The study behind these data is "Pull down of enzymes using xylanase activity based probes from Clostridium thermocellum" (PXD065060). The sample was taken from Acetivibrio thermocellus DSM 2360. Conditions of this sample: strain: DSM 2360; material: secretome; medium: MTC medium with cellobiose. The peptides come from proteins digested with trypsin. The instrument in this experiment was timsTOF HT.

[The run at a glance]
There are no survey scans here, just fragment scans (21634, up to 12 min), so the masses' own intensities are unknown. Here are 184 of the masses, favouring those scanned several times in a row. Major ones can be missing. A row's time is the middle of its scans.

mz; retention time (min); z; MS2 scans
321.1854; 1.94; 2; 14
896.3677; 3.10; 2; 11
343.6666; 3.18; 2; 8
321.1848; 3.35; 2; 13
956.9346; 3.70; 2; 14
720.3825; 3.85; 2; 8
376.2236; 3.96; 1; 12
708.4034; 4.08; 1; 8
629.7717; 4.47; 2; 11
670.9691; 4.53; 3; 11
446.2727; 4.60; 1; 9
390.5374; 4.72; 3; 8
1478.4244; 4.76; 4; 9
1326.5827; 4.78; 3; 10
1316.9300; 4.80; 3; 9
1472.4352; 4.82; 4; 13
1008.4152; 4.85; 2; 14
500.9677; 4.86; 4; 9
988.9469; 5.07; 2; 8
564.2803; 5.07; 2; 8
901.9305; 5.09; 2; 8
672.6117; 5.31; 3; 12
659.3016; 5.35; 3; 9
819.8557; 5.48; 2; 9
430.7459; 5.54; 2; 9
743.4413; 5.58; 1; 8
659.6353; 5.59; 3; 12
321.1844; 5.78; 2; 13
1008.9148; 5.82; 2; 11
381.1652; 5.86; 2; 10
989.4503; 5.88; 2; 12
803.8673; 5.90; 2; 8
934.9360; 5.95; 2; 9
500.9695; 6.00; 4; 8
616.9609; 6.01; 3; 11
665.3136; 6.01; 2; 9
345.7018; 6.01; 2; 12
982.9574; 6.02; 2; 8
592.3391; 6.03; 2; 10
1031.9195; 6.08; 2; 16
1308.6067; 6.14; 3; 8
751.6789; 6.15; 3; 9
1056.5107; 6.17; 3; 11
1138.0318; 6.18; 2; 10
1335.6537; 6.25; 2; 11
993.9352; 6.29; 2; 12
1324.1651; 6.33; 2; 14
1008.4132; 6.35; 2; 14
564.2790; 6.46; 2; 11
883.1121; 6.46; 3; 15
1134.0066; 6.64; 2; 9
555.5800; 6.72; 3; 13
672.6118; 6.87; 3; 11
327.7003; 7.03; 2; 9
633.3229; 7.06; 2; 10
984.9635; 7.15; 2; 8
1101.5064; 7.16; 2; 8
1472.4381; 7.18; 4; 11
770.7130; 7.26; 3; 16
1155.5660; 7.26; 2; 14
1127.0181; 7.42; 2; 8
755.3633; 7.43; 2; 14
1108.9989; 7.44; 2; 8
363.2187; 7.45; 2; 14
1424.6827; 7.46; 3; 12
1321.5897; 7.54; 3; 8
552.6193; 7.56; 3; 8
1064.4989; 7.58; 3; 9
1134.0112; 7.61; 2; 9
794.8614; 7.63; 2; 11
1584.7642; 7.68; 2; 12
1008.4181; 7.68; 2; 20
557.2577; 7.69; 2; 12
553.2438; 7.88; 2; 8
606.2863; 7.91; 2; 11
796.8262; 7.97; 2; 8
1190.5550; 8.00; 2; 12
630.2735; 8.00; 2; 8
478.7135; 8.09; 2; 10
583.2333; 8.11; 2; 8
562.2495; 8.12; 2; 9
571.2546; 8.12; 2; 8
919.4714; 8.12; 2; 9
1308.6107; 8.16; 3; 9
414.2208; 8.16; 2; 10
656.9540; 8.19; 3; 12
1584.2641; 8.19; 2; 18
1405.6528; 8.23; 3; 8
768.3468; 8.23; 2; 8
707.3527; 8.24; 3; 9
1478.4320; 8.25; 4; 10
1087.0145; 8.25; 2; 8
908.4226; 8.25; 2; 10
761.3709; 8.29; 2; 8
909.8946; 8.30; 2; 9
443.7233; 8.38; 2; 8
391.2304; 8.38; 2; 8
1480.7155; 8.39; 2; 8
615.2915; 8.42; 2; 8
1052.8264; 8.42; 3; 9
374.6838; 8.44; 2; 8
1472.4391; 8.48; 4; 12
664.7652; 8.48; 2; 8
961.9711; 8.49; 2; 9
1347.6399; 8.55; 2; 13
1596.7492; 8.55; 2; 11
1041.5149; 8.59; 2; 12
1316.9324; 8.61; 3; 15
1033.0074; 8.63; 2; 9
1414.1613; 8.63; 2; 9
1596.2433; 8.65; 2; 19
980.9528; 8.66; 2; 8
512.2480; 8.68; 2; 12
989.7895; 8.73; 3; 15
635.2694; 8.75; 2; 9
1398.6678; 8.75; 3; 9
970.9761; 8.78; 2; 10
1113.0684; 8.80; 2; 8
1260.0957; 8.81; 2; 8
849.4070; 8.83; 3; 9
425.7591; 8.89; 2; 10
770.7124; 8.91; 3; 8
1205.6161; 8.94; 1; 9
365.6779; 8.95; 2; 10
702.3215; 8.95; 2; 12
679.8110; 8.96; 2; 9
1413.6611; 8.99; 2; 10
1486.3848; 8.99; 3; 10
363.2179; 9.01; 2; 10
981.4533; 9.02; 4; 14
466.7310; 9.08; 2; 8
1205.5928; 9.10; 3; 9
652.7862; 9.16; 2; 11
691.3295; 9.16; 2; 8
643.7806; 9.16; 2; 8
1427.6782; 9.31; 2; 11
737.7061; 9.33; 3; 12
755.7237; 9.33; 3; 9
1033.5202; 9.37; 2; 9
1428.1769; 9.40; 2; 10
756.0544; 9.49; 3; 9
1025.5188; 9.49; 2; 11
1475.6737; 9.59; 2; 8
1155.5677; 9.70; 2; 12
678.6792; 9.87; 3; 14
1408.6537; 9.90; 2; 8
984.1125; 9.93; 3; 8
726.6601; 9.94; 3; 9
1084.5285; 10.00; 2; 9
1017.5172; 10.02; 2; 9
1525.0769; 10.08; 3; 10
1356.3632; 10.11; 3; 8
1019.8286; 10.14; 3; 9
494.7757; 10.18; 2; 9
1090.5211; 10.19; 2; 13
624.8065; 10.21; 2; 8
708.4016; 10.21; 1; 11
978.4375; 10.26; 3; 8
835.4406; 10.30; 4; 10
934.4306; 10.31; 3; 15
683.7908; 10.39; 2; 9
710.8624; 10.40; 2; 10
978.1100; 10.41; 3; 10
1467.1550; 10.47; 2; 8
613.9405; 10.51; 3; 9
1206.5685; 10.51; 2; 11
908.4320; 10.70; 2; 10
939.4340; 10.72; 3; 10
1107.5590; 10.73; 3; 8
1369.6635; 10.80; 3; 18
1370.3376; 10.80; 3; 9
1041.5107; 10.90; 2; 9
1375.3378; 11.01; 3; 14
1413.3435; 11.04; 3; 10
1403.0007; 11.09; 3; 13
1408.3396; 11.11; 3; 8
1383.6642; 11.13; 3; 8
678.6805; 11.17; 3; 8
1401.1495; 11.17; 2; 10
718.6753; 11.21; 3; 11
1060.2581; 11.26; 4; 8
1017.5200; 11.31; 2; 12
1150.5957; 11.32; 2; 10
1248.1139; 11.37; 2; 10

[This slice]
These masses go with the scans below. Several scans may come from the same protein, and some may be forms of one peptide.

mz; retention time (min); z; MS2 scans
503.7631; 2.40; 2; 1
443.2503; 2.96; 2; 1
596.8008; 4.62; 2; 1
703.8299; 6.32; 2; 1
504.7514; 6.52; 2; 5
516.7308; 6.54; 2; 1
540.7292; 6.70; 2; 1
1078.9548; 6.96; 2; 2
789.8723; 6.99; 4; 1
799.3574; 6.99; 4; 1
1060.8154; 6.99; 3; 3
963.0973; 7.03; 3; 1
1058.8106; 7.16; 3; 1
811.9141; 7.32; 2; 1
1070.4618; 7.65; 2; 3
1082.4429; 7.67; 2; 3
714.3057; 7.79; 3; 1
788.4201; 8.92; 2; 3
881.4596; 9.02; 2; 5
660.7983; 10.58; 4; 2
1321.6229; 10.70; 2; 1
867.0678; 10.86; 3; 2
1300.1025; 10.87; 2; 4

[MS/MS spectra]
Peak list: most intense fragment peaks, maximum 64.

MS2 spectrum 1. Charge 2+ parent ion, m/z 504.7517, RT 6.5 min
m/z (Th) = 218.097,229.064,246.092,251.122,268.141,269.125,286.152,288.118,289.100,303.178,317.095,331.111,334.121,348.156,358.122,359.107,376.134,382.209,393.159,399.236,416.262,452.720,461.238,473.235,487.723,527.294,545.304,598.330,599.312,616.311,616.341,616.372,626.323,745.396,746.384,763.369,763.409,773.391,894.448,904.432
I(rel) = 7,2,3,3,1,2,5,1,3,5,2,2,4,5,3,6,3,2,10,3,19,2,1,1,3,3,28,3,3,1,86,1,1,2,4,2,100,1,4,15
Sequences that fit:
#1 NMFAEIQR (confidence 0.99)
Annotated peaks: {"303.18": "y2 +QR", "416.26": "y3 +I", "545.30": "y4 +E", "616.34": "y5 +A", "763.41": "y6 +F", "382.21": "y6²⁺", "894.45": "y7 +M", "246.09": "b2 +NM", "393.16": "b3 +F", "286.15": "y2-NH3", "399.24": "y3-NH3", "527.29": "y4-H2O", "598.33": "y5-H2O", "599.31": "y5-NH3", "745.40": "y6-H2O", "746.38": "y6-NH3", "229.06": "b2-NH3", "376.13": "b3-NH3", "218.10": "a2", "348.16": "int(FAE)", "461.24": "int(FAEI)"}

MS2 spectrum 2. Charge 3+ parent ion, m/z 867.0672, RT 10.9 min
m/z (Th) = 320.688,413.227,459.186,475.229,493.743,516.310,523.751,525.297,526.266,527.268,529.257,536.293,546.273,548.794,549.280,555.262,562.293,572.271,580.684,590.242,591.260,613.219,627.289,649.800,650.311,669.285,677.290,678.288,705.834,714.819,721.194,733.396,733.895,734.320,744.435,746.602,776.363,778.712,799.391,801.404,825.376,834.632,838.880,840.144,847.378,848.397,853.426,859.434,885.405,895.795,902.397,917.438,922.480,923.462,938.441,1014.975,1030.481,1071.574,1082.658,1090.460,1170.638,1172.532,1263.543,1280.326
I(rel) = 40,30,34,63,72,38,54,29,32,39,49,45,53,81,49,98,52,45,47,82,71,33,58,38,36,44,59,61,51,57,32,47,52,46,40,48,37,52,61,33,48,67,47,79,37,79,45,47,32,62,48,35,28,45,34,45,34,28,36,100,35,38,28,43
Sequences that fit:
#1 [Gln->pyro-Glu]-QYPSLNLYAYDVVNEAVSDDANR (confidence 0.90)
Annotated peaks: {"475.23": "y4", "590.24": "y5 +D", "677.29": "y6 +S", "776.36": "y7 +V", "847.38": "y8 +A", "1090.46": "y10 +NE", "459.19": "b4", "572.27": "b5 +L", "799.39": "b7 +NL", "1172.53": "y11-NH3", "669.29": "b6-NH3"}

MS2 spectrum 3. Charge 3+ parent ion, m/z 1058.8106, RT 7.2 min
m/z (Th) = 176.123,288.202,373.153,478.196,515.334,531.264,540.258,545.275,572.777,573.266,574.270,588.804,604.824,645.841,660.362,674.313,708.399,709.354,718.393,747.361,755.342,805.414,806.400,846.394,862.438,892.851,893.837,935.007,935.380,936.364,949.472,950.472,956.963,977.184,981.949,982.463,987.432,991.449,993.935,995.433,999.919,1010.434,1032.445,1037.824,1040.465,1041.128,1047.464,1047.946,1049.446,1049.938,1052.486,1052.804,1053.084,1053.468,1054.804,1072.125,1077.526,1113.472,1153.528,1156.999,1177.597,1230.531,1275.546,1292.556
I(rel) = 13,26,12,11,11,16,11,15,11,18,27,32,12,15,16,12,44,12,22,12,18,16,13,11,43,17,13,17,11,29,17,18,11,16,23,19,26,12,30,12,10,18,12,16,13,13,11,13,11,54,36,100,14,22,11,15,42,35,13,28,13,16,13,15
Sequences that fit: unassigned

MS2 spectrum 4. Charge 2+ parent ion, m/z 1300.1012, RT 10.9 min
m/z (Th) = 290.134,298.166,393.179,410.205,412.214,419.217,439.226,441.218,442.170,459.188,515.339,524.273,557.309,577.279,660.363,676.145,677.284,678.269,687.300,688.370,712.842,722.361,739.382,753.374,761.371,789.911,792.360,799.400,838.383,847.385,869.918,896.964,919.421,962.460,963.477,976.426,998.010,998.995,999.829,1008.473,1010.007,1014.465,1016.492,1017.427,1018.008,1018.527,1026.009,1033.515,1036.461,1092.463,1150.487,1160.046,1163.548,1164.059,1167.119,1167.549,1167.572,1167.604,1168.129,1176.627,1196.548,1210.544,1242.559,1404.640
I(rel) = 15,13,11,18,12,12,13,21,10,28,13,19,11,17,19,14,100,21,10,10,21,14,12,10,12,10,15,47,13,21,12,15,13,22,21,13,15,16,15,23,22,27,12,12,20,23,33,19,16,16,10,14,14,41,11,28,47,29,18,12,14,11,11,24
The same neutral mass as scan 2, at another charge and at about the same time. Shared peaks include scan 2's b4, b7, y6 and y8.
Sequences that fit:
#1 [Gln->pyro-Glu]-QYPSLNLYAYDVVNEAVSDDANR (confidence 0.90)
Annotated peaks: {"677.28": "y6", "847.39": "y8 +AV", "976.43": "y9 +E", "1014.47": "y18²⁺", "459.19": "b4", "799.40": "b7 +LNL", "962.46": "b8 +Y", "1033.52": "b9 +A", "1196.55": "b10 +Y", "1016.49": "b9-NH3", "688.37": "int(PSLNLY)"}

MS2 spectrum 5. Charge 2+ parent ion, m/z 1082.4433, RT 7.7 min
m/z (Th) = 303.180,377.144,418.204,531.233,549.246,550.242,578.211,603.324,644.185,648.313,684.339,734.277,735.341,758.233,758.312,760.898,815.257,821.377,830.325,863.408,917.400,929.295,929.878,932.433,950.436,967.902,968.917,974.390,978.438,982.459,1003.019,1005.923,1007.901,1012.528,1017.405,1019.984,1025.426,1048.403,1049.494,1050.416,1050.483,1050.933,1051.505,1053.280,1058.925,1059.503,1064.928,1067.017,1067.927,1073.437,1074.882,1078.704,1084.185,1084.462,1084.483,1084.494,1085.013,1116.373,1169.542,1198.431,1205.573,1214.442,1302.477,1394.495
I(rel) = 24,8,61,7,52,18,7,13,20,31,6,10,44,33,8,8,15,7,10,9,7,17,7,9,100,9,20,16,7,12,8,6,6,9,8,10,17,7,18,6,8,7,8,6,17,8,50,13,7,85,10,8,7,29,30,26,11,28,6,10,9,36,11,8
Sequences that fit:
#1 DNFQDNGNWVSQSVMDQR plus an aluminium ion in place of three protons (+23.958 Da), site not determined (confidence 0.90)
Annotated peaks: {"303.18": "y2 +QR", "418.20": "y3 +D", "549.25": "y4 +M", "648.31": "y5 +V", "735.34": "y6 +S", "863.41": "y7 +Q", "950.44": "y8 +S", "1049.49": "y9 +V", "830.33": "y14²⁺", "967.90": "y16²⁺ +FQ", "377.14": "b3 +DNF", "644.19": "b5 +QD[Cation:Al]", "758.23": "b6 +N", "815.26": "b7 +G", "929.30": "b8 +N", "1214.44": "b10 +WV", "531.23": "y4-H2O", "932.43": "y8-H2O", "1073.44": "p-H2O²⁺"}

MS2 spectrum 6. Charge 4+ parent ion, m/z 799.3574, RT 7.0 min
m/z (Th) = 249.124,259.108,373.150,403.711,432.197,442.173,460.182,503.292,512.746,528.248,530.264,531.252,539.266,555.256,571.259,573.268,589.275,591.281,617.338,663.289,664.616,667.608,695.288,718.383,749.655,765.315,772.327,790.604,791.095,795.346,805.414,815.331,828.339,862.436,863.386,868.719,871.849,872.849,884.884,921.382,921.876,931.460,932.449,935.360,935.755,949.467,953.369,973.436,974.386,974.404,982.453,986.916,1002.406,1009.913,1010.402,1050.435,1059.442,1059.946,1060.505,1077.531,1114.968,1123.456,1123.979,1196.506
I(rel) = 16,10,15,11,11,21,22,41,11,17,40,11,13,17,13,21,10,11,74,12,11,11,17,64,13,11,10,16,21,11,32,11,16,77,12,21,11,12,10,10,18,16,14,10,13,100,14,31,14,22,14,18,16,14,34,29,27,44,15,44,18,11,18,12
Sequences that fit:
#1 EFNSITC[Carbamidomethyl]ENEMKPDATLVQSGSTNTNIR and a calcium ion in place of two protons (+37.947 Da), position not fixed by the fragments (confidence 0.40)
Annotated peaks: {"503.29": "y4", "617.34": "y5 +N", "718.38": "y6 +T", "805.41": "y7 +S", "862.44": "y8 +G", "949.47": "y9 +S", "1077.53": "y10 +Q", "539.27": "y10²⁺", "868.72": "y23³⁺", "973.44": "y26³⁺ +NSI", "591.28": "b5", "953.37": "b16²⁺", "1009.91": "b17²⁺ +L", "1059.44": "b18²⁺ +V", "931.46": "y9-H2O", "932.45": "y9-NH3", "1060.51": "y10-NH3", "530.26": "y10-H2O²⁺", "259.11": "b2-H2O", "373.15": "b3-H2O", "460.18": "b4-H2O", "573.27": "b5-H2O", "1050.44": "b18-H2O²⁺", "1114.97": "b19-NH3²⁺", "249.12": "a2", "1059.95": "b18²⁺+i"}

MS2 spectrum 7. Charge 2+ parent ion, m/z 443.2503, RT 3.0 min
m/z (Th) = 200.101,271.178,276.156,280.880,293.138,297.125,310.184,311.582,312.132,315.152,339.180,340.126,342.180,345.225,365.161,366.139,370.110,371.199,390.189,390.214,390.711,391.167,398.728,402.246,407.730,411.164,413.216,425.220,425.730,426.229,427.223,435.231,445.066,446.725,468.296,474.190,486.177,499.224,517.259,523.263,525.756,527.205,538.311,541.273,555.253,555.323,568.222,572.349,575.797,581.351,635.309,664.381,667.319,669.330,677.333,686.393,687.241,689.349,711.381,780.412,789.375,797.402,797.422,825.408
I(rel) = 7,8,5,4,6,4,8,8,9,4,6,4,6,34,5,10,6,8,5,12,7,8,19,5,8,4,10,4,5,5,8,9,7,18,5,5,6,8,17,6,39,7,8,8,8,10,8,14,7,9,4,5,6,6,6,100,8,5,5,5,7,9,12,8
Sequences that fit:
#1 AQNNIAVR (confidence 0.98)
Annotated peaks: {"345.23": "y3 +AVR", "572.35": "y5 +NI", "686.39": "y6 +N", "407.73": "y7²⁺ +Q", "200.10": "b2 +AQ", "541.27": "b5 +NNI", "711.38": "b7 +AV", "555.32": "y5-NH3", "797.42": "y7-NH3", "297.13": "b3-NH3", "411.16": "b4-NH3", "523.26": "b5-H2O", "342.18": "int(NNI)", "413.22": "int(NNIA)"}

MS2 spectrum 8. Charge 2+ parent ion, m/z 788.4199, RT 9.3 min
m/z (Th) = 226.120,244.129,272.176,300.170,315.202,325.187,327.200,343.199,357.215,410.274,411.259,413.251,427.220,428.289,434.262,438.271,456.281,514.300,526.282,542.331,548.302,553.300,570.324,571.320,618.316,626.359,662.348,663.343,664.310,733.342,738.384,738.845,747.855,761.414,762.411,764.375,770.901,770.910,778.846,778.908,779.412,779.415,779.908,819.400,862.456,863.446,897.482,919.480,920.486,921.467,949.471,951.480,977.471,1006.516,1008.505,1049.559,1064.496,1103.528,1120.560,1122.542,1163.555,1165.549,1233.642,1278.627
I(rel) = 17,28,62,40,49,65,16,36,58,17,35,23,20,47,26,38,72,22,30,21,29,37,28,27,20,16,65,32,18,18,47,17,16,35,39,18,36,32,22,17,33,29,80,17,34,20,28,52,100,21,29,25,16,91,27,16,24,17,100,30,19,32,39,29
Sequences that fit:
#1 VGSVLNSGTVNNSSIK (confidence 0.99)
Annotated peaks: {"434.26": "y4", "548.30": "y5 +N", "662.35": "y6 +N", "761.41": "y7 +V", "862.46": "y8 +T", "919.48": "y9 +G", "1006.52": "y10 +S", "1120.56": "y11 +N", "1233.64": "y12 +L", "244.13": "b3 +VGS", "343.20": "b4 +V", "456.28": "b5 +L", "570.32": "b6 +N", "1103.53": "y11-NH3", "226.12": "b3-H2O", "325.19": "b4-H2O", "438.27": "b5-H2O", "553.30": "b6-NH3", "315.20": "a4", "428.29": "a5", "542.33": "a6", "779.42": "p-H2O²⁺", "779.91": "p-NH3²⁺", "327.20": "int(VLN)", "357.22": "int(GSVL)"}

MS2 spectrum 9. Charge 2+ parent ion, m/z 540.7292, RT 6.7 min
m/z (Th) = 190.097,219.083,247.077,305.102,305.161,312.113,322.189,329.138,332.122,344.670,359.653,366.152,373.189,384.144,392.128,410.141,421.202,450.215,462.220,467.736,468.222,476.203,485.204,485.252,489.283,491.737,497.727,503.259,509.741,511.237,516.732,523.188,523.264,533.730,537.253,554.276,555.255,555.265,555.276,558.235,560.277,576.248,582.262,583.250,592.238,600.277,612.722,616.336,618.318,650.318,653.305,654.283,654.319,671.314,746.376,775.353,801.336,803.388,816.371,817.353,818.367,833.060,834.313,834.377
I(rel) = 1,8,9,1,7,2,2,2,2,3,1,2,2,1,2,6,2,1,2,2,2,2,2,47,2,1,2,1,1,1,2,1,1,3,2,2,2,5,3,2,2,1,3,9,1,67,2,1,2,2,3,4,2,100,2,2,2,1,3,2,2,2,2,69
Sequences that fit:
#1 DMYAN[Deamidated]YFR (confidence 0.99)
Annotated peaks: {"322.19": "y2 +FR", "485.25": "y3 +Y", "600.28": "y4 +N[Deamidated]", "671.31": "y5 +A", "834.38": "y6 +Y", "247.08": "b2 +DM", "410.14": "b3 +Y", "305.16": "y2-NH3", "468.22": "y3-NH3", "583.25": "y4-NH3", "654.28": "y5-NH3", "817.35": "y6-NH3", "392.13": "b3-H2O", "219.08": "a2", "366.15": "int(MYA)"}

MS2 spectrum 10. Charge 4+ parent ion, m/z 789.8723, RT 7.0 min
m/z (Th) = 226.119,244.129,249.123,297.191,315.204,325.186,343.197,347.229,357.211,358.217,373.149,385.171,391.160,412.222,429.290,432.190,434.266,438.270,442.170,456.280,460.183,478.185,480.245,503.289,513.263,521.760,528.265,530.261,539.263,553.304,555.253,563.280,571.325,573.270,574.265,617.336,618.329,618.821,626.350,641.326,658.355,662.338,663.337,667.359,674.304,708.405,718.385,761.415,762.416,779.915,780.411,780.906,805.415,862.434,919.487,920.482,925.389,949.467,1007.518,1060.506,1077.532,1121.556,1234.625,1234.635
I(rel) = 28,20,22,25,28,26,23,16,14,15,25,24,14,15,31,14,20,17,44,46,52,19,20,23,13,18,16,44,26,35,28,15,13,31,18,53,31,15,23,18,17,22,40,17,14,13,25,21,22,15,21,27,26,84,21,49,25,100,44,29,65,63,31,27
Sequences that fit:
#1 EFNSITC[Carbamidomethyl]ENEMKPDATLVQSGSTNTNIR (confidence 0.90)
Annotated peaks: {"503.29": "y4", "617.34": "y5 +N", "718.39": "y6 +T", "805.42": "y7 +S", "862.43": "y8 +G", "949.47": "y9 +S", "1077.53": "y10 +Q", "539.26": "y10²⁺", "391.16": "b3 +EFN", "478.19": "b4 +S", "1060.51": "y10-NH3", "530.26": "y10-H2O²⁺", "373.15": "b3-H2O", "460.18": "b4-H2O", "573.27": "b5-H2O", "674.30": "b6-H2O", "925.39": "b16-H2O²⁺", "249.12": "a2", "385.17": "int(PDAT)"}
Probably co-isolated: VGSVLNSGTVNNSSIK, 2+, precursor 788.41. Ions: b3 244.13, b4 343.20, y3 347.23, b5 456.28, y7 761.42, y9 919.49

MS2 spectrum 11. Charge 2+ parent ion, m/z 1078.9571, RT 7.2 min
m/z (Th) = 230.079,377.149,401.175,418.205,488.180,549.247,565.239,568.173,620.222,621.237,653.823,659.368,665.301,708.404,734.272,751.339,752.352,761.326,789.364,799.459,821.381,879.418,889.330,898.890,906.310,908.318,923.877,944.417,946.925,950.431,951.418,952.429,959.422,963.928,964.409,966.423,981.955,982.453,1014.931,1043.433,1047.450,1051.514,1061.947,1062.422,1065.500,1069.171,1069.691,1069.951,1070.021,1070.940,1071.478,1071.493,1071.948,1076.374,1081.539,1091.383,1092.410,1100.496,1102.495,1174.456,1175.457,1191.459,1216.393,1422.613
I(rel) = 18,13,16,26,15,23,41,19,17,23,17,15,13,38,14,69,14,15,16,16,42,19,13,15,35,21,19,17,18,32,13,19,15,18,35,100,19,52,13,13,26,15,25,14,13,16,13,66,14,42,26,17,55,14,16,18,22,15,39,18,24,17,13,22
Sequences that fit:
#1 DNFQDN[Deamidated]GNWVSQSVM[Oxidation]DQR (confidence 0.50)
#2 DNFQDNGN[Deamidated]WVSQSVM[Oxidation]DQR (confidence 0.40)
#3 DNFQDNGNWVSQSVM[Oxidation]DQR picked at isotope +1 (confidence 0.05)
Annotated peaks (best match): {"418.21": "y3 +DQR", "565.24": "y4 +M[Oxidation]", "751.34": "y6 +SV", "966.42": "y8 +SQ", "1065.50": "y9 +V", "964.41": "y16²⁺", "230.08": "b2 +DN", "377.15": "b3 +F", "620.22": "b5 +QD", "906.31": "b8 +N[Deamidated]GN", "1092.41": "b9 +W", "1191.46": "b10 +V", "401.18": "y3-NH3", "488.18": "b4-NH3", "1174.46": "b10-NH3", "1069.95": "p-H2O²⁺", "1175.46": "b10-NH3+i"}

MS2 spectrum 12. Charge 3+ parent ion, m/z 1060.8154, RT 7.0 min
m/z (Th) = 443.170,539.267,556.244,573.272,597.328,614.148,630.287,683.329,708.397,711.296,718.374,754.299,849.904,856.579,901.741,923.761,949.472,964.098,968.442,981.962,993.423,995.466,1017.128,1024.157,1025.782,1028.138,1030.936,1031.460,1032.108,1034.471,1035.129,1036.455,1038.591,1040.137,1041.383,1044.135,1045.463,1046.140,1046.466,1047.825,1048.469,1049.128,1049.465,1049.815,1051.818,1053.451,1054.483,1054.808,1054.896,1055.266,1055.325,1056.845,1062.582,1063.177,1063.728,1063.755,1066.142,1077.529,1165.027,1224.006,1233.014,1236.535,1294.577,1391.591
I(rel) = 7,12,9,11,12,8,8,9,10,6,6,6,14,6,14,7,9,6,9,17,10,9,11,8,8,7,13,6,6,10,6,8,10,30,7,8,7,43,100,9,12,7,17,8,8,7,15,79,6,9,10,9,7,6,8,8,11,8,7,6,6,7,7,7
Sequences that fit:
#1 EFNSITC[Carbamidomethyl]ENEMKPDATLVQSGSTNTNIR with an aluminium ion in place of three protons (+23.958 Da) (unlocalised) (confidence 0.40)
Annotated peaks: {"718.37": "y6", "949.47": "y9 +SGS", "1077.53": "y10 +Q", "539.27": "y10²⁺", "1165.03": "y21²⁺", "1034.47": "y19-H2O²⁺", "1236.54": "y22-NH3²⁺", "573.27": "b5-H2O", "1054.81": "p-H2O³⁺"}

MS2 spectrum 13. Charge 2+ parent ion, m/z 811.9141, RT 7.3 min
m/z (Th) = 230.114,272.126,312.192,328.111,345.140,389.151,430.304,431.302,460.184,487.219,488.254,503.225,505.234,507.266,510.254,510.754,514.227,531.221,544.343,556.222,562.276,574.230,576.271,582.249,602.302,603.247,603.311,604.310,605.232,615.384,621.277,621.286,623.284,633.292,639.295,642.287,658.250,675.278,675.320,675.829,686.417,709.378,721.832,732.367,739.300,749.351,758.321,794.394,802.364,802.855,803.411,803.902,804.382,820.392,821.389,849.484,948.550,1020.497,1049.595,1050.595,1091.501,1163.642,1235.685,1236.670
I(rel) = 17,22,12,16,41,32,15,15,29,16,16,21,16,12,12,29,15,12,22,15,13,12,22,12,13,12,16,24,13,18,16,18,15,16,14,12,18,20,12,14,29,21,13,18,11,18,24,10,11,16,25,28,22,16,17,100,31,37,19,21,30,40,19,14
Sequences that fit:
#1 GMAEANTVYAANAVLK (confidence 0.99)
Annotated peaks: {"430.30": "y4", "544.34": "y5 +N", "615.38": "y6 +A", "686.42": "y7 +A", "849.48": "y8 +Y", "948.55": "y9 +V", "1049.60": "y10 +T", "1163.64": "y11 +N", "389.15": "b4", "460.18": "b5 +A", "574.23": "b6 +N", "675.28": "b7 +T", "709.38": "y14-NH3²⁺", "556.22": "b6-H2O", "658.25": "b7-NH3", "803.41": "p-NH3²⁺", "272.13": "int(AEA)", "1050.60": "y10+i"}
Probably co-isolated: TQDWNGVAQDMLDK, 2+, precursor 810.87. Ions: b2 230.11, b3 345.14, b4 531.22, y6 749.35, y7 820.39

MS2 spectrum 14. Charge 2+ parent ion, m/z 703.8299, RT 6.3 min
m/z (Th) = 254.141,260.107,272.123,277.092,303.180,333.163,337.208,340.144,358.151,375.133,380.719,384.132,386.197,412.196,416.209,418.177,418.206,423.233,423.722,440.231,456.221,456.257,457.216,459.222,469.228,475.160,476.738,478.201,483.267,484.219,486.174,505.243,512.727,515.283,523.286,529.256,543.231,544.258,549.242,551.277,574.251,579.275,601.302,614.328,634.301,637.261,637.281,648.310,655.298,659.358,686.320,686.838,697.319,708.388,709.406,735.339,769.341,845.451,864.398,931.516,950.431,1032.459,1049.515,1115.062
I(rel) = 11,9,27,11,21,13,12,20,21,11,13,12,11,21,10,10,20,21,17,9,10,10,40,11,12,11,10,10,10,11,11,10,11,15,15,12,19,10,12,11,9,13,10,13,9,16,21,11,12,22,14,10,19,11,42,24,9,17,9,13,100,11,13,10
Compared with scan 5, the neutral mass is about 757.23 Da lighter. Shared peaks include that scan's y2, y3, y4, y5, y6, y8 and y9. Shifted by that mass: scan 5's b10 to 457.22 (b4 here).
Sequences that fit:
#1 GNWVSQSVMDQR (confidence 0.99)
Annotated peaks: {"303.18": "y2 +QR", "418.21": "y3 +D", "549.24": "y4 +M", "648.31": "y5 +V", "735.34": "y6 +S", "950.43": "y8 +SQ", "1049.52": "y9 +V", "358.15": "b3 +GNW", "457.22": "b4 +V", "544.26": "b5 +S", "1032.46": "y9-NH3", "340.14": "b3-H2O", "375.13": "int(MDQ)"}

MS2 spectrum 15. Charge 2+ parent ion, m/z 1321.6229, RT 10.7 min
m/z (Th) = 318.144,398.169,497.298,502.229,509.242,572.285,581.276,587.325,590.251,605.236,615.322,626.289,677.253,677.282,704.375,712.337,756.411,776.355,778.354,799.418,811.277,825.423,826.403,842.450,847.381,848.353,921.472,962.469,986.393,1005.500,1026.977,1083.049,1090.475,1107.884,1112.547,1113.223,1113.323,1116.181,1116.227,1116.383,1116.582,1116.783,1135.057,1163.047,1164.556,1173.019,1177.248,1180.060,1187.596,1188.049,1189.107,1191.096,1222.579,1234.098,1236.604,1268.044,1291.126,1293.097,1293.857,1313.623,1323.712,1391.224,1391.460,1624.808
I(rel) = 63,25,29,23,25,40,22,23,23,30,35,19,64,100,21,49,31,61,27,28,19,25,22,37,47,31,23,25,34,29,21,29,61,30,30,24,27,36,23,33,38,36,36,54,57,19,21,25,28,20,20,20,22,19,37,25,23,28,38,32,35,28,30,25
Sequences that fit:
#1 [Delta:H(2)C(2)]-QYPSLNLYAYDVVNEAVSDDANR (confidence 0.40)
Annotated peaks: {"590.25": "y5", "677.28": "y6 +S", "776.36": "y7 +V", "847.38": "y8 +A", "1090.48": "y10 +NE", "1163.05": "y21²⁺", "318.14": "b2 +[Delta:H(2)C(2)]-QY", "502.23": "b4 +PS", "1005.50": "b8", "398.17": "b3-NH3", "712.34": "b6-NH3", "1222.58": "b10-NH3"}

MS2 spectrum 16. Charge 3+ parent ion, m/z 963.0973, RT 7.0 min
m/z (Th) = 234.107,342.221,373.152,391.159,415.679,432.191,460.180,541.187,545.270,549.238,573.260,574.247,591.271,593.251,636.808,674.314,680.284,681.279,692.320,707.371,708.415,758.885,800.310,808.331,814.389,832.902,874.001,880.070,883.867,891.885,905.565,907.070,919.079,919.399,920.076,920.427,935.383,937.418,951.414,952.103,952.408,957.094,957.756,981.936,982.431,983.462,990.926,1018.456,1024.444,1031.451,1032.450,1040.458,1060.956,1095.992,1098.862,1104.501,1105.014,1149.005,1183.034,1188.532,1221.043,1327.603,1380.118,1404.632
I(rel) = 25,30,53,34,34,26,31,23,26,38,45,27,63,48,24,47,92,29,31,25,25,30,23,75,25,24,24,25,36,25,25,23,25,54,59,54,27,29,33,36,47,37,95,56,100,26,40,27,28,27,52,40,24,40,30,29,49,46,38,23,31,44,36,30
Compared with scan 10, this peptide measures about 269.19 Da lighter. Recurring here: that scan's b3. Moved by the same mass: that scan's y4 to 234.11 (y2 here), y8 to 593.25 (y6 here), y9 to 680.28 (y7 here), y10 to 808.33 (y8 here).
Sequences that fit:
#1 EFNSITC[Carbamidomethyl]ENEMKPDATLVQSGSTNTN (confidence 0.90)
Annotated peaks: {"234.11": "y2 +TN", "593.25": "y6", "680.28": "y7 +S", "808.33": "y8 +Q", "1404.63": "y14", "1018.46": "y19²⁺", "1149.01": "y21²⁺ +TC[Carbamidomethyl]", "920.08": "y25³⁺", "391.16": "b3 +EFN", "591.27": "b5 +SI", "692.32": "b6 +T", "883.87": "b15²⁺", "990.93": "b17²⁺ +TL", "1040.46": "b18²⁺ +V", "1104.50": "b19²⁺ +Q", "1327.60": "b24²⁺", "373.15": "b3-H2O", "460.18": "b4-H2O", "573.26": "b5-H2O", "574.25": "b5-NH3", "674.31": "b6-H2O", "981.94": "b17-H2O²⁺", "982.43": "b17-NH3²⁺", "1031.45": "b18-H2O²⁺", "1095.99": "b19-NH3²⁺", "957.09": "p-H2O³⁺"}

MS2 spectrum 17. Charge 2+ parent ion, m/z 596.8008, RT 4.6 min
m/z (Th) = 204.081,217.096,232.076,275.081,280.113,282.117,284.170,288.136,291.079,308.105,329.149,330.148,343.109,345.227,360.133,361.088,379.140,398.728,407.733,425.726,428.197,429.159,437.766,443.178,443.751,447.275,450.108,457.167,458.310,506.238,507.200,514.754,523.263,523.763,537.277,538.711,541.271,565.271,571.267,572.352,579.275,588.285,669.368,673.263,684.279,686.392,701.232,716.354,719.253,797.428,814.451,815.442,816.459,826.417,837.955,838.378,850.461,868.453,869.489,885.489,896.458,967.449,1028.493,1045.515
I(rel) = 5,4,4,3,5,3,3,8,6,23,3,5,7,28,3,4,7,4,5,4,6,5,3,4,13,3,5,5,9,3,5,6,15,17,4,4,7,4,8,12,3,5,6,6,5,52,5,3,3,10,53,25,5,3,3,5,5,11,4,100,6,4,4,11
Against scan 7, this peptide measures about 307.10 Da heavier. Shared peaks include that scan's y3, y5, y6 and y7²⁺. Moved by the same mass: that scan's b2 to 507.20 (b4 here).
Sequences that fit:
#1 FC[Carbamidomethyl]AQNNIAVR (confidence 0.99)
Annotated peaks: {"345.23": "y3 +AVR", "458.31": "y4 +I", "572.35": "y5 +N", "686.39": "y6 +N", "814.45": "y7 +Q", "407.73": "y7²⁺", "885.49": "y8 +A", "1045.52": "y9 +C[Carbamidomethyl]", "523.26": "y9²⁺", "308.11": "b2 +FC[Carbamidomethyl]", "379.14": "b3 +A", "507.20": "b4 +Q", "669.37": "y6-NH3", "797.43": "y7-NH3", "868.45": "y8-NH3", "1028.49": "y9-NH3", "514.75": "y9-NH3²⁺", "280.11": "a2", "588.29": "p-NH3²⁺", "204.08": "int(C[Carbamidomethyl]A-CO)", "232.08": "int(C[Carbamidomethyl]A)", "360.13": "int(C[Carbamidomethyl]AQ)", "523.76": "y9²⁺+i"}

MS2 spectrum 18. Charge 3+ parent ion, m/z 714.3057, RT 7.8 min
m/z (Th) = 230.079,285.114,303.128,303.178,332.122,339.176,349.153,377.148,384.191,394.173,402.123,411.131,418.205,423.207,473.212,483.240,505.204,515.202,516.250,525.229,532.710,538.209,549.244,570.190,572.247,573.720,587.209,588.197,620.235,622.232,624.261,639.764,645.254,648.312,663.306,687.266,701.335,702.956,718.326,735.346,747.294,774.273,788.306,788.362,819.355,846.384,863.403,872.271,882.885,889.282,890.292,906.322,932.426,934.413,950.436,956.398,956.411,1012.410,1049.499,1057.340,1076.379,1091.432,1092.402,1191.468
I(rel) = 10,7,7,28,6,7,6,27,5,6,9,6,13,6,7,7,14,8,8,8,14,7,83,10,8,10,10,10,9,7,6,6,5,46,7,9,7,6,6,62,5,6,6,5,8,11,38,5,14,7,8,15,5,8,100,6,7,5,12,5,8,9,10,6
Compared with scan 5, this peptide measures about 22.98 Da lighter. Shared peaks include that scan's y2, y3, y4, y5, y6, y7, y8 and y9. Moved by the same mass, divided by the ion's charge: that scan's b8 to 906.32, b10 to 1191.47, y16²⁺ to 956.41.
Sequences that fit:
#1 DNFQDN[Deamidated]GNWVSQSVMDQR (confidence 0.75)
#2 DNFQDNGN[Deamidated]WVSQSVMDQR (confidence 0.20)
Annotated peaks (best match): {"303.18": "y2 +QR", "418.21": "y3 +D", "549.24": "y4 +M", "648.31": "y5 +V", "735.35": "y6 +S", "863.40": "y7 +Q", "950.44": "y8 +S", "1049.50": "y9 +V", "882.89": "y15²⁺", "956.41": "y16²⁺ +F", "230.08": "b2 +DN", "377.15": "b3 +F", "505.20": "b4 +Q", "620.24": "b5 +D", "906.32": "b8 +N[Deamidated]GN", "1092.40": "b9 +W", "1191.47": "b10 +V", "718.33": "y6-NH3", "846.38": "y7-NH3", "932.43": "y8-H2O", "516.25": "y9-H2O²⁺", "774.27": "b7-H2O", "349.15": "a3", "303.13": "int(SQS)", "402.12": "int(DN[Deamidated]GN)"}

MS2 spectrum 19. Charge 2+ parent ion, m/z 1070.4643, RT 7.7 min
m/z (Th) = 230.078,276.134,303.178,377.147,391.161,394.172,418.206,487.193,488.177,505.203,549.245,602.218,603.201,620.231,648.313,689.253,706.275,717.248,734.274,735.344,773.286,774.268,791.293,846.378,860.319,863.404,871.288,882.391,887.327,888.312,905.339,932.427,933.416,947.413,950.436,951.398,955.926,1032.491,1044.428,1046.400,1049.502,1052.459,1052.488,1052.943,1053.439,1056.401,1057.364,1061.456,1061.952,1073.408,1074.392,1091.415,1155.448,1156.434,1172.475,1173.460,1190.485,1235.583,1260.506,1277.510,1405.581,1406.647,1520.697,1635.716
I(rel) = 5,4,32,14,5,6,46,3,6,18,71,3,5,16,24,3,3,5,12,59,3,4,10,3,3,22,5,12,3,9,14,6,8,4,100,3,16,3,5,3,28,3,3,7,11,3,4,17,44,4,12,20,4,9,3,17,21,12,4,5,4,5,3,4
Compared with scan 5, this peptide measures about 23.96 Da lighter. Shared peaks include scan 5's y2, y3, y4, y5, y6, y7, y8 and y9. Moved by the same mass: scan 5's b5 to 620.23, b6 to 734.27, b7 to 791.29, b8 to 905.34, b10 to 1190.49.
Sequences that fit:
#1 DNFQDNGNWVSQSVMDQR (confidence 0.99)
Annotated peaks: {"303.18": "y2 +QR", "418.21": "y3 +D", "549.25": "y4 +M", "648.31": "y5 +V", "735.34": "y6 +S", "863.40": "y7 +Q", "950.44": "y8 +S", "1049.50": "y9 +V", "1235.58": "y10 +W", "1406.65": "y12 +GN", "1520.70": "y13 +N", "1635.72": "y14 +D", "882.39": "y15²⁺ +Q", "955.93": "y16²⁺ +F", "230.08": "b2 +DN", "377.15": "b3 +F", "505.20": "b4 +Q", "620.23": "b5 +D", "734.27": "b6 +N", "791.29": "b7 +G", "905.34": "b8 +N", "1091.42": "b9 +W", "1190.49": "b10 +V", "1277.51": "b11 +S", "1405.58": "b12 +Q", "846.38": "y7-NH3", "932.43": "y8-H2O", "933.42": "y8-NH3", "947.41": "y16-NH3²⁺", "487.19": "b4-H2O", "488.18": "b4-NH3", "602.22": "b5-H2O", "603.20": "b5-NH3", "717.25": "b6-NH3", "773.29": "b7-H2O", "774.27": "b7-NH3", "887.33": "b8-H2O", "888.31": "b8-NH3", "1073.41": "b9-H2O", "1074.39": "b9-NH3", "1172.48": "b10-H2O", "1173.46": "b10-NH3", "706.28": "a6", "1061.46": "p-H2O²⁺", "1061.95": "p-NH3²⁺", "276.13": "int(FQ)", "391.16": "int(FQD)"}

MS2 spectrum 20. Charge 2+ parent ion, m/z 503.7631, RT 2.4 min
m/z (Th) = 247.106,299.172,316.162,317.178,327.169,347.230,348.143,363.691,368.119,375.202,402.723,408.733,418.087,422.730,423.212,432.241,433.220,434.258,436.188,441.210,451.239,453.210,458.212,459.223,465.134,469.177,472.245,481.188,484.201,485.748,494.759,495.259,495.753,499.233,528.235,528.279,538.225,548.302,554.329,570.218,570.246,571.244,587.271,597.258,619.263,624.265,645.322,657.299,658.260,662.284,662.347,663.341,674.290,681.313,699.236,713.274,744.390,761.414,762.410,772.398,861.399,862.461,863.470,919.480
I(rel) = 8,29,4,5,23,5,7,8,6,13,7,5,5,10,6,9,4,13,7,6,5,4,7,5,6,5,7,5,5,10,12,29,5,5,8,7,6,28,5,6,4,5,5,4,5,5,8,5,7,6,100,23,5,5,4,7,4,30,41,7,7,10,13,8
Relative to scan 8, the neutral mass is about 569.31 Da lighter. Recurring here: scan 8's y4, y5, y6, y7, y8 and y9.
Sequences that fit:
#1 SGTVNNSSIK (confidence 0.99)
Annotated peaks: {"347.23": "y3 +SIK", "434.26": "y4 +S", "548.30": "y5 +N", "662.35": "y6 +N", "761.41": "y7 +V", "862.46": "y8 +T", "919.48": "y9 +G", "459.22": "b5", "645.32": "y6-NH3", "744.39": "y7-NH3", "422.73": "y8-H2O²⁺", "451.24": "y9-H2O²⁺", "327.17": "b4-H2O", "441.21": "b5-H2O", "494.76": "p-H2O²⁺"}

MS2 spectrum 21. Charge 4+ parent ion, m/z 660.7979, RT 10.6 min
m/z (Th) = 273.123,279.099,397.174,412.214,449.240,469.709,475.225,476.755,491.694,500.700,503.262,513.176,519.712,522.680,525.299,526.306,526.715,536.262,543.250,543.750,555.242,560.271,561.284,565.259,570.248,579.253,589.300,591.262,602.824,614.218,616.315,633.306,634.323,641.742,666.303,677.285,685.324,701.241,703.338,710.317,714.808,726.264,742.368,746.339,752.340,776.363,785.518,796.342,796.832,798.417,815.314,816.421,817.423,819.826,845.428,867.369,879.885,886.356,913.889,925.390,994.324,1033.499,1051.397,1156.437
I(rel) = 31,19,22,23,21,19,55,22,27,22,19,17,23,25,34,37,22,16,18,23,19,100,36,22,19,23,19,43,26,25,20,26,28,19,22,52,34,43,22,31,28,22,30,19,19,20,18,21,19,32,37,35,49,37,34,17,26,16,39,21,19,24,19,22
Sequences that fit:
#1 QYPSLNLYAYDVVNEAVSDDANR, carrying an aluminium ion in place of three protons (+23.958 Da) at an undetermined site (confidence 0.40)
Annotated peaks: {"475.23": "y4", "677.29": "y6 +SD", "776.36": "y7 +V", "500.70": "y9²⁺ +E[Cation:Al]A", "589.30": "b5", "703.34": "b6 +N", "816.42": "b7 +L", "491.69": "y9-H2O²⁺", "685.32": "b6-H2O", "798.42": "b7-H2O", "1033.50": "b9-NH3"}

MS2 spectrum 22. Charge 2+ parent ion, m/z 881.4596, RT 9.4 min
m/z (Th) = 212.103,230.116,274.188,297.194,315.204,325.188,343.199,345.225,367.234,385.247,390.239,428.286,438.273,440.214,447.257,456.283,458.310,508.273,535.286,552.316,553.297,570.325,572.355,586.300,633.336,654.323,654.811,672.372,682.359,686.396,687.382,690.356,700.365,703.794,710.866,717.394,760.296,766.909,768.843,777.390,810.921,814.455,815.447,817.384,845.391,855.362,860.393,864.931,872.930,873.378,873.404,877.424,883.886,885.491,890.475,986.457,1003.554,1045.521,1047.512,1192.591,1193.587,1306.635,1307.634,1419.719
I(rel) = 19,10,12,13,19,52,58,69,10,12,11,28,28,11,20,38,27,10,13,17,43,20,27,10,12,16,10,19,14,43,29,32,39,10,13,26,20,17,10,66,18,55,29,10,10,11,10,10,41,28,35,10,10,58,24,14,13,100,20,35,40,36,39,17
Against scan 17, this peptide measures about 569.32 Da heavier. Shared peaks include that scan's y3, y4, y5, y6, y7, y8 and y9. Shifted by that mass: scan 17's b2 to 877.42 (b8 here).
Sequences that fit:
#1 AASILNFC[Carbamidomethyl]AQNNIAVR (confidence 0.99)
Annotated peaks: {"274.19": "y2 +VR", "345.23": "y3 +A", "458.31": "y4 +I", "572.36": "y5 +N", "686.40": "y6 +N", "814.46": "y7 +Q", "885.49": "y8 +A", "1045.52": "y9 +C[Carbamidomethyl]", "1192.59": "y10 +F", "1306.64": "y11 +N", "1419.72": "y12 +L", "766.91": "y13²⁺ +I", "230.12": "b3 +AAS", "343.20": "b4 +I", "456.28": "b5 +L", "570.33": "b6 +N", "717.39": "b7 +F", "877.42": "b8 +C[Carbamidomethyl]", "212.10": "b3-H2O", "325.19": "b4-H2O", "438.27": "b5-H2O", "552.32": "b6-H2O", "553.30": "b6-NH3", "700.37": "b7-NH3", "860.39": "b8-NH3", "315.20": "a4", "428.29": "a5", "385.25": "int(ASIL)", "1193.59": "y10+i", "1307.63": "y11+i"}

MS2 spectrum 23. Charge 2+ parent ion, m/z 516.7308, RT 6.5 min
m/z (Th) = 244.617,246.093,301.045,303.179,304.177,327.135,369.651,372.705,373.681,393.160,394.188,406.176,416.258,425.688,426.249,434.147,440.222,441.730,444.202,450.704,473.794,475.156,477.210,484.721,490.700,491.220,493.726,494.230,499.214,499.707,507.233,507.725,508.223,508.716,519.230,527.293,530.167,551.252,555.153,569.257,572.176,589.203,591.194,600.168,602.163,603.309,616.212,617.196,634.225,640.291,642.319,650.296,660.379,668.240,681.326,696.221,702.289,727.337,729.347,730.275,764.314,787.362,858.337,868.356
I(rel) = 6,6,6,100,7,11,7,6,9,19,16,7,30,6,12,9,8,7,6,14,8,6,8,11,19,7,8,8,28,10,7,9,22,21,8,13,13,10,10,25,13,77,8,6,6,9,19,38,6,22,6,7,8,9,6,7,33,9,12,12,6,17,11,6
Relative to scan 1, this peptide measures about 23.96 Da heavier. Shared peaks include scan 1's b2, b3, y2 and y3. Shifted by that mass, divided by the ion's charge: that scan's y4 to 569.26, y5 to 640.29, y6 to 787.36, y6²⁺ to 394.19.
Sequences that fit:
#1 NMFAEIQR and an aluminium ion in place of three protons (+23.958 Da), position not fixed by the fragments (confidence 0.90)
Annotated peaks: {"303.18": "y2 +QR", "416.26": "y3 +I", "569.26": "y4 +E[Cation:Al]", "640.29": "y5 +A", "787.36": "y6 +F", "394.19": "y6²⁺", "246.09": "b2 +NM", "393.16": "b3 +F", "617.20": "b5 +AE[Cation:Al]", "730.28": "b6 +I", "858.34": "b7 +Q", "551.25": "y4-H2O", "450.70": "y7-H2O²⁺", "600.17": "b5-NH3", "589.20": "a5", "702.29": "a6", "507.73": "p-H2O²⁺", "508.22": "p-NH3²⁺"}

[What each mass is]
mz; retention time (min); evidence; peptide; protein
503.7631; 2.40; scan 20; SGTVNNSSIK; Beta-xylanase (A3DDW7)
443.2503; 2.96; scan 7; AQNNIAVR; Beta-xylanase (A3DDW7)
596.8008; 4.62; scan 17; FC[Carbamidomethyl]AQNNIAVR; Beta-xylanase (A3DDW7)
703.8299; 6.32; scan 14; GNWVSQSVMDQR; Beta-xylanase (A3DDW7)
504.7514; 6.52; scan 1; NMFAEIQR; Beta-xylanase (A3DDW7)
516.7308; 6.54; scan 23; NMFAEIQR with an aluminium ion in place of three protons (+23.958 Da) (unlocalised); Beta-xylanase (A3DDW7)
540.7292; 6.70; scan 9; DMYAN[Deamidated]YFR; Beta-xylanase (A3DDW7)
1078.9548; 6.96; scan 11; DNFQDN[Deamidated]GNWVSQSVM[Oxidation]DQR (modification uncertain); Beta-xylanase (A3DDW7)
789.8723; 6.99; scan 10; EFNSITC[Carbamidomethyl]ENEMKPDATLVQSGSTNTNIR; Beta-xylanase (A3DDW7)
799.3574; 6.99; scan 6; EFNSITC[Carbamidomethyl]ENEMKPDATLVQSGSTNTNIR plus a calcium ion in place of two protons (+37.947 Da), site not determined (only a guess); Beta-xylanase (A3DDW7), if the peptide is right
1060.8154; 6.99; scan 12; EFNSITC[Carbamidomethyl]ENEMKPDATLVQSGSTNTNIR + an aluminium ion in place of three protons (+23.958 Da) (site open) (only a guess); Beta-xylanase (A3DDW7), if the peptide is right
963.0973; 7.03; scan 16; EFNSITC[Carbamidomethyl]ENEMKPDATLVQSGSTNTN; Beta-xylanase (A3DDW7)
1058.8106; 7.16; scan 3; not assigned; -
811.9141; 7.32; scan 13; GMAEANTVYAANAVLK; Beta-xylanase (A3DDW7)
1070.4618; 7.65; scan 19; DNFQDNGNWVSQSVMDQR; Beta-xylanase (A3DDW7)
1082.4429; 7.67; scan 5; DNFQDNGNWVSQSVMDQR with an aluminium ion in place of three protons (+23.958 Da) (unlocalised); Beta-xylanase (A3DDW7)
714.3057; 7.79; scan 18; DNFQDN[Deamidated]GNWVSQSVMDQR (site uncertain); Beta-xylanase (A3DDW7)
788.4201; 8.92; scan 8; VGSVLNSGTVNNSSIK; Beta-xylanase (A3DDW7)
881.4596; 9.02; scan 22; AASILNFC[Carbamidomethyl]AQNNIAVR; Beta-xylanase (A3DDW7)
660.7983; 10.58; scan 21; QYPSLNLYAYDVVNEAVSDDANR with an aluminium ion in place of three protons (+23.958 Da); the site is not settled (only a guess); Beta-xylanase (A3DDW7), if the peptide is right
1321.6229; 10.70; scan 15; [Delta:H(2)C(2)]-QYPSLNLYAYDVVNEAVSDDANR (only a guess); Beta-xylanase (A3DDW7), if the peptide is right
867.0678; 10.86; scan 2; [Gln->pyro-Glu]-QYPSLNLYAYDVVNEAVSDDANR; Beta-xylanase (A3DDW7)
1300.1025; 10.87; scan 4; [Gln->pyro-Glu]-QYPSLNLYAYDVVNEAVSDDANR; Beta-xylanase (A3DDW7)

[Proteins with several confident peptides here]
- Scans 1, 2, 4, 5, 7, 8, 9, 10, 11, 13, 14, 16, 17, 18, 19, 20, 22 and 23: 13 peptides of Beta-xylanase (Cthe_0912, A3DDW7). These scans cover residues 181-220, 226-253, 259-274, 291-308 and 315-345 of its 1077 residues. Scans 6, 12, 15 and 21 may belong here too.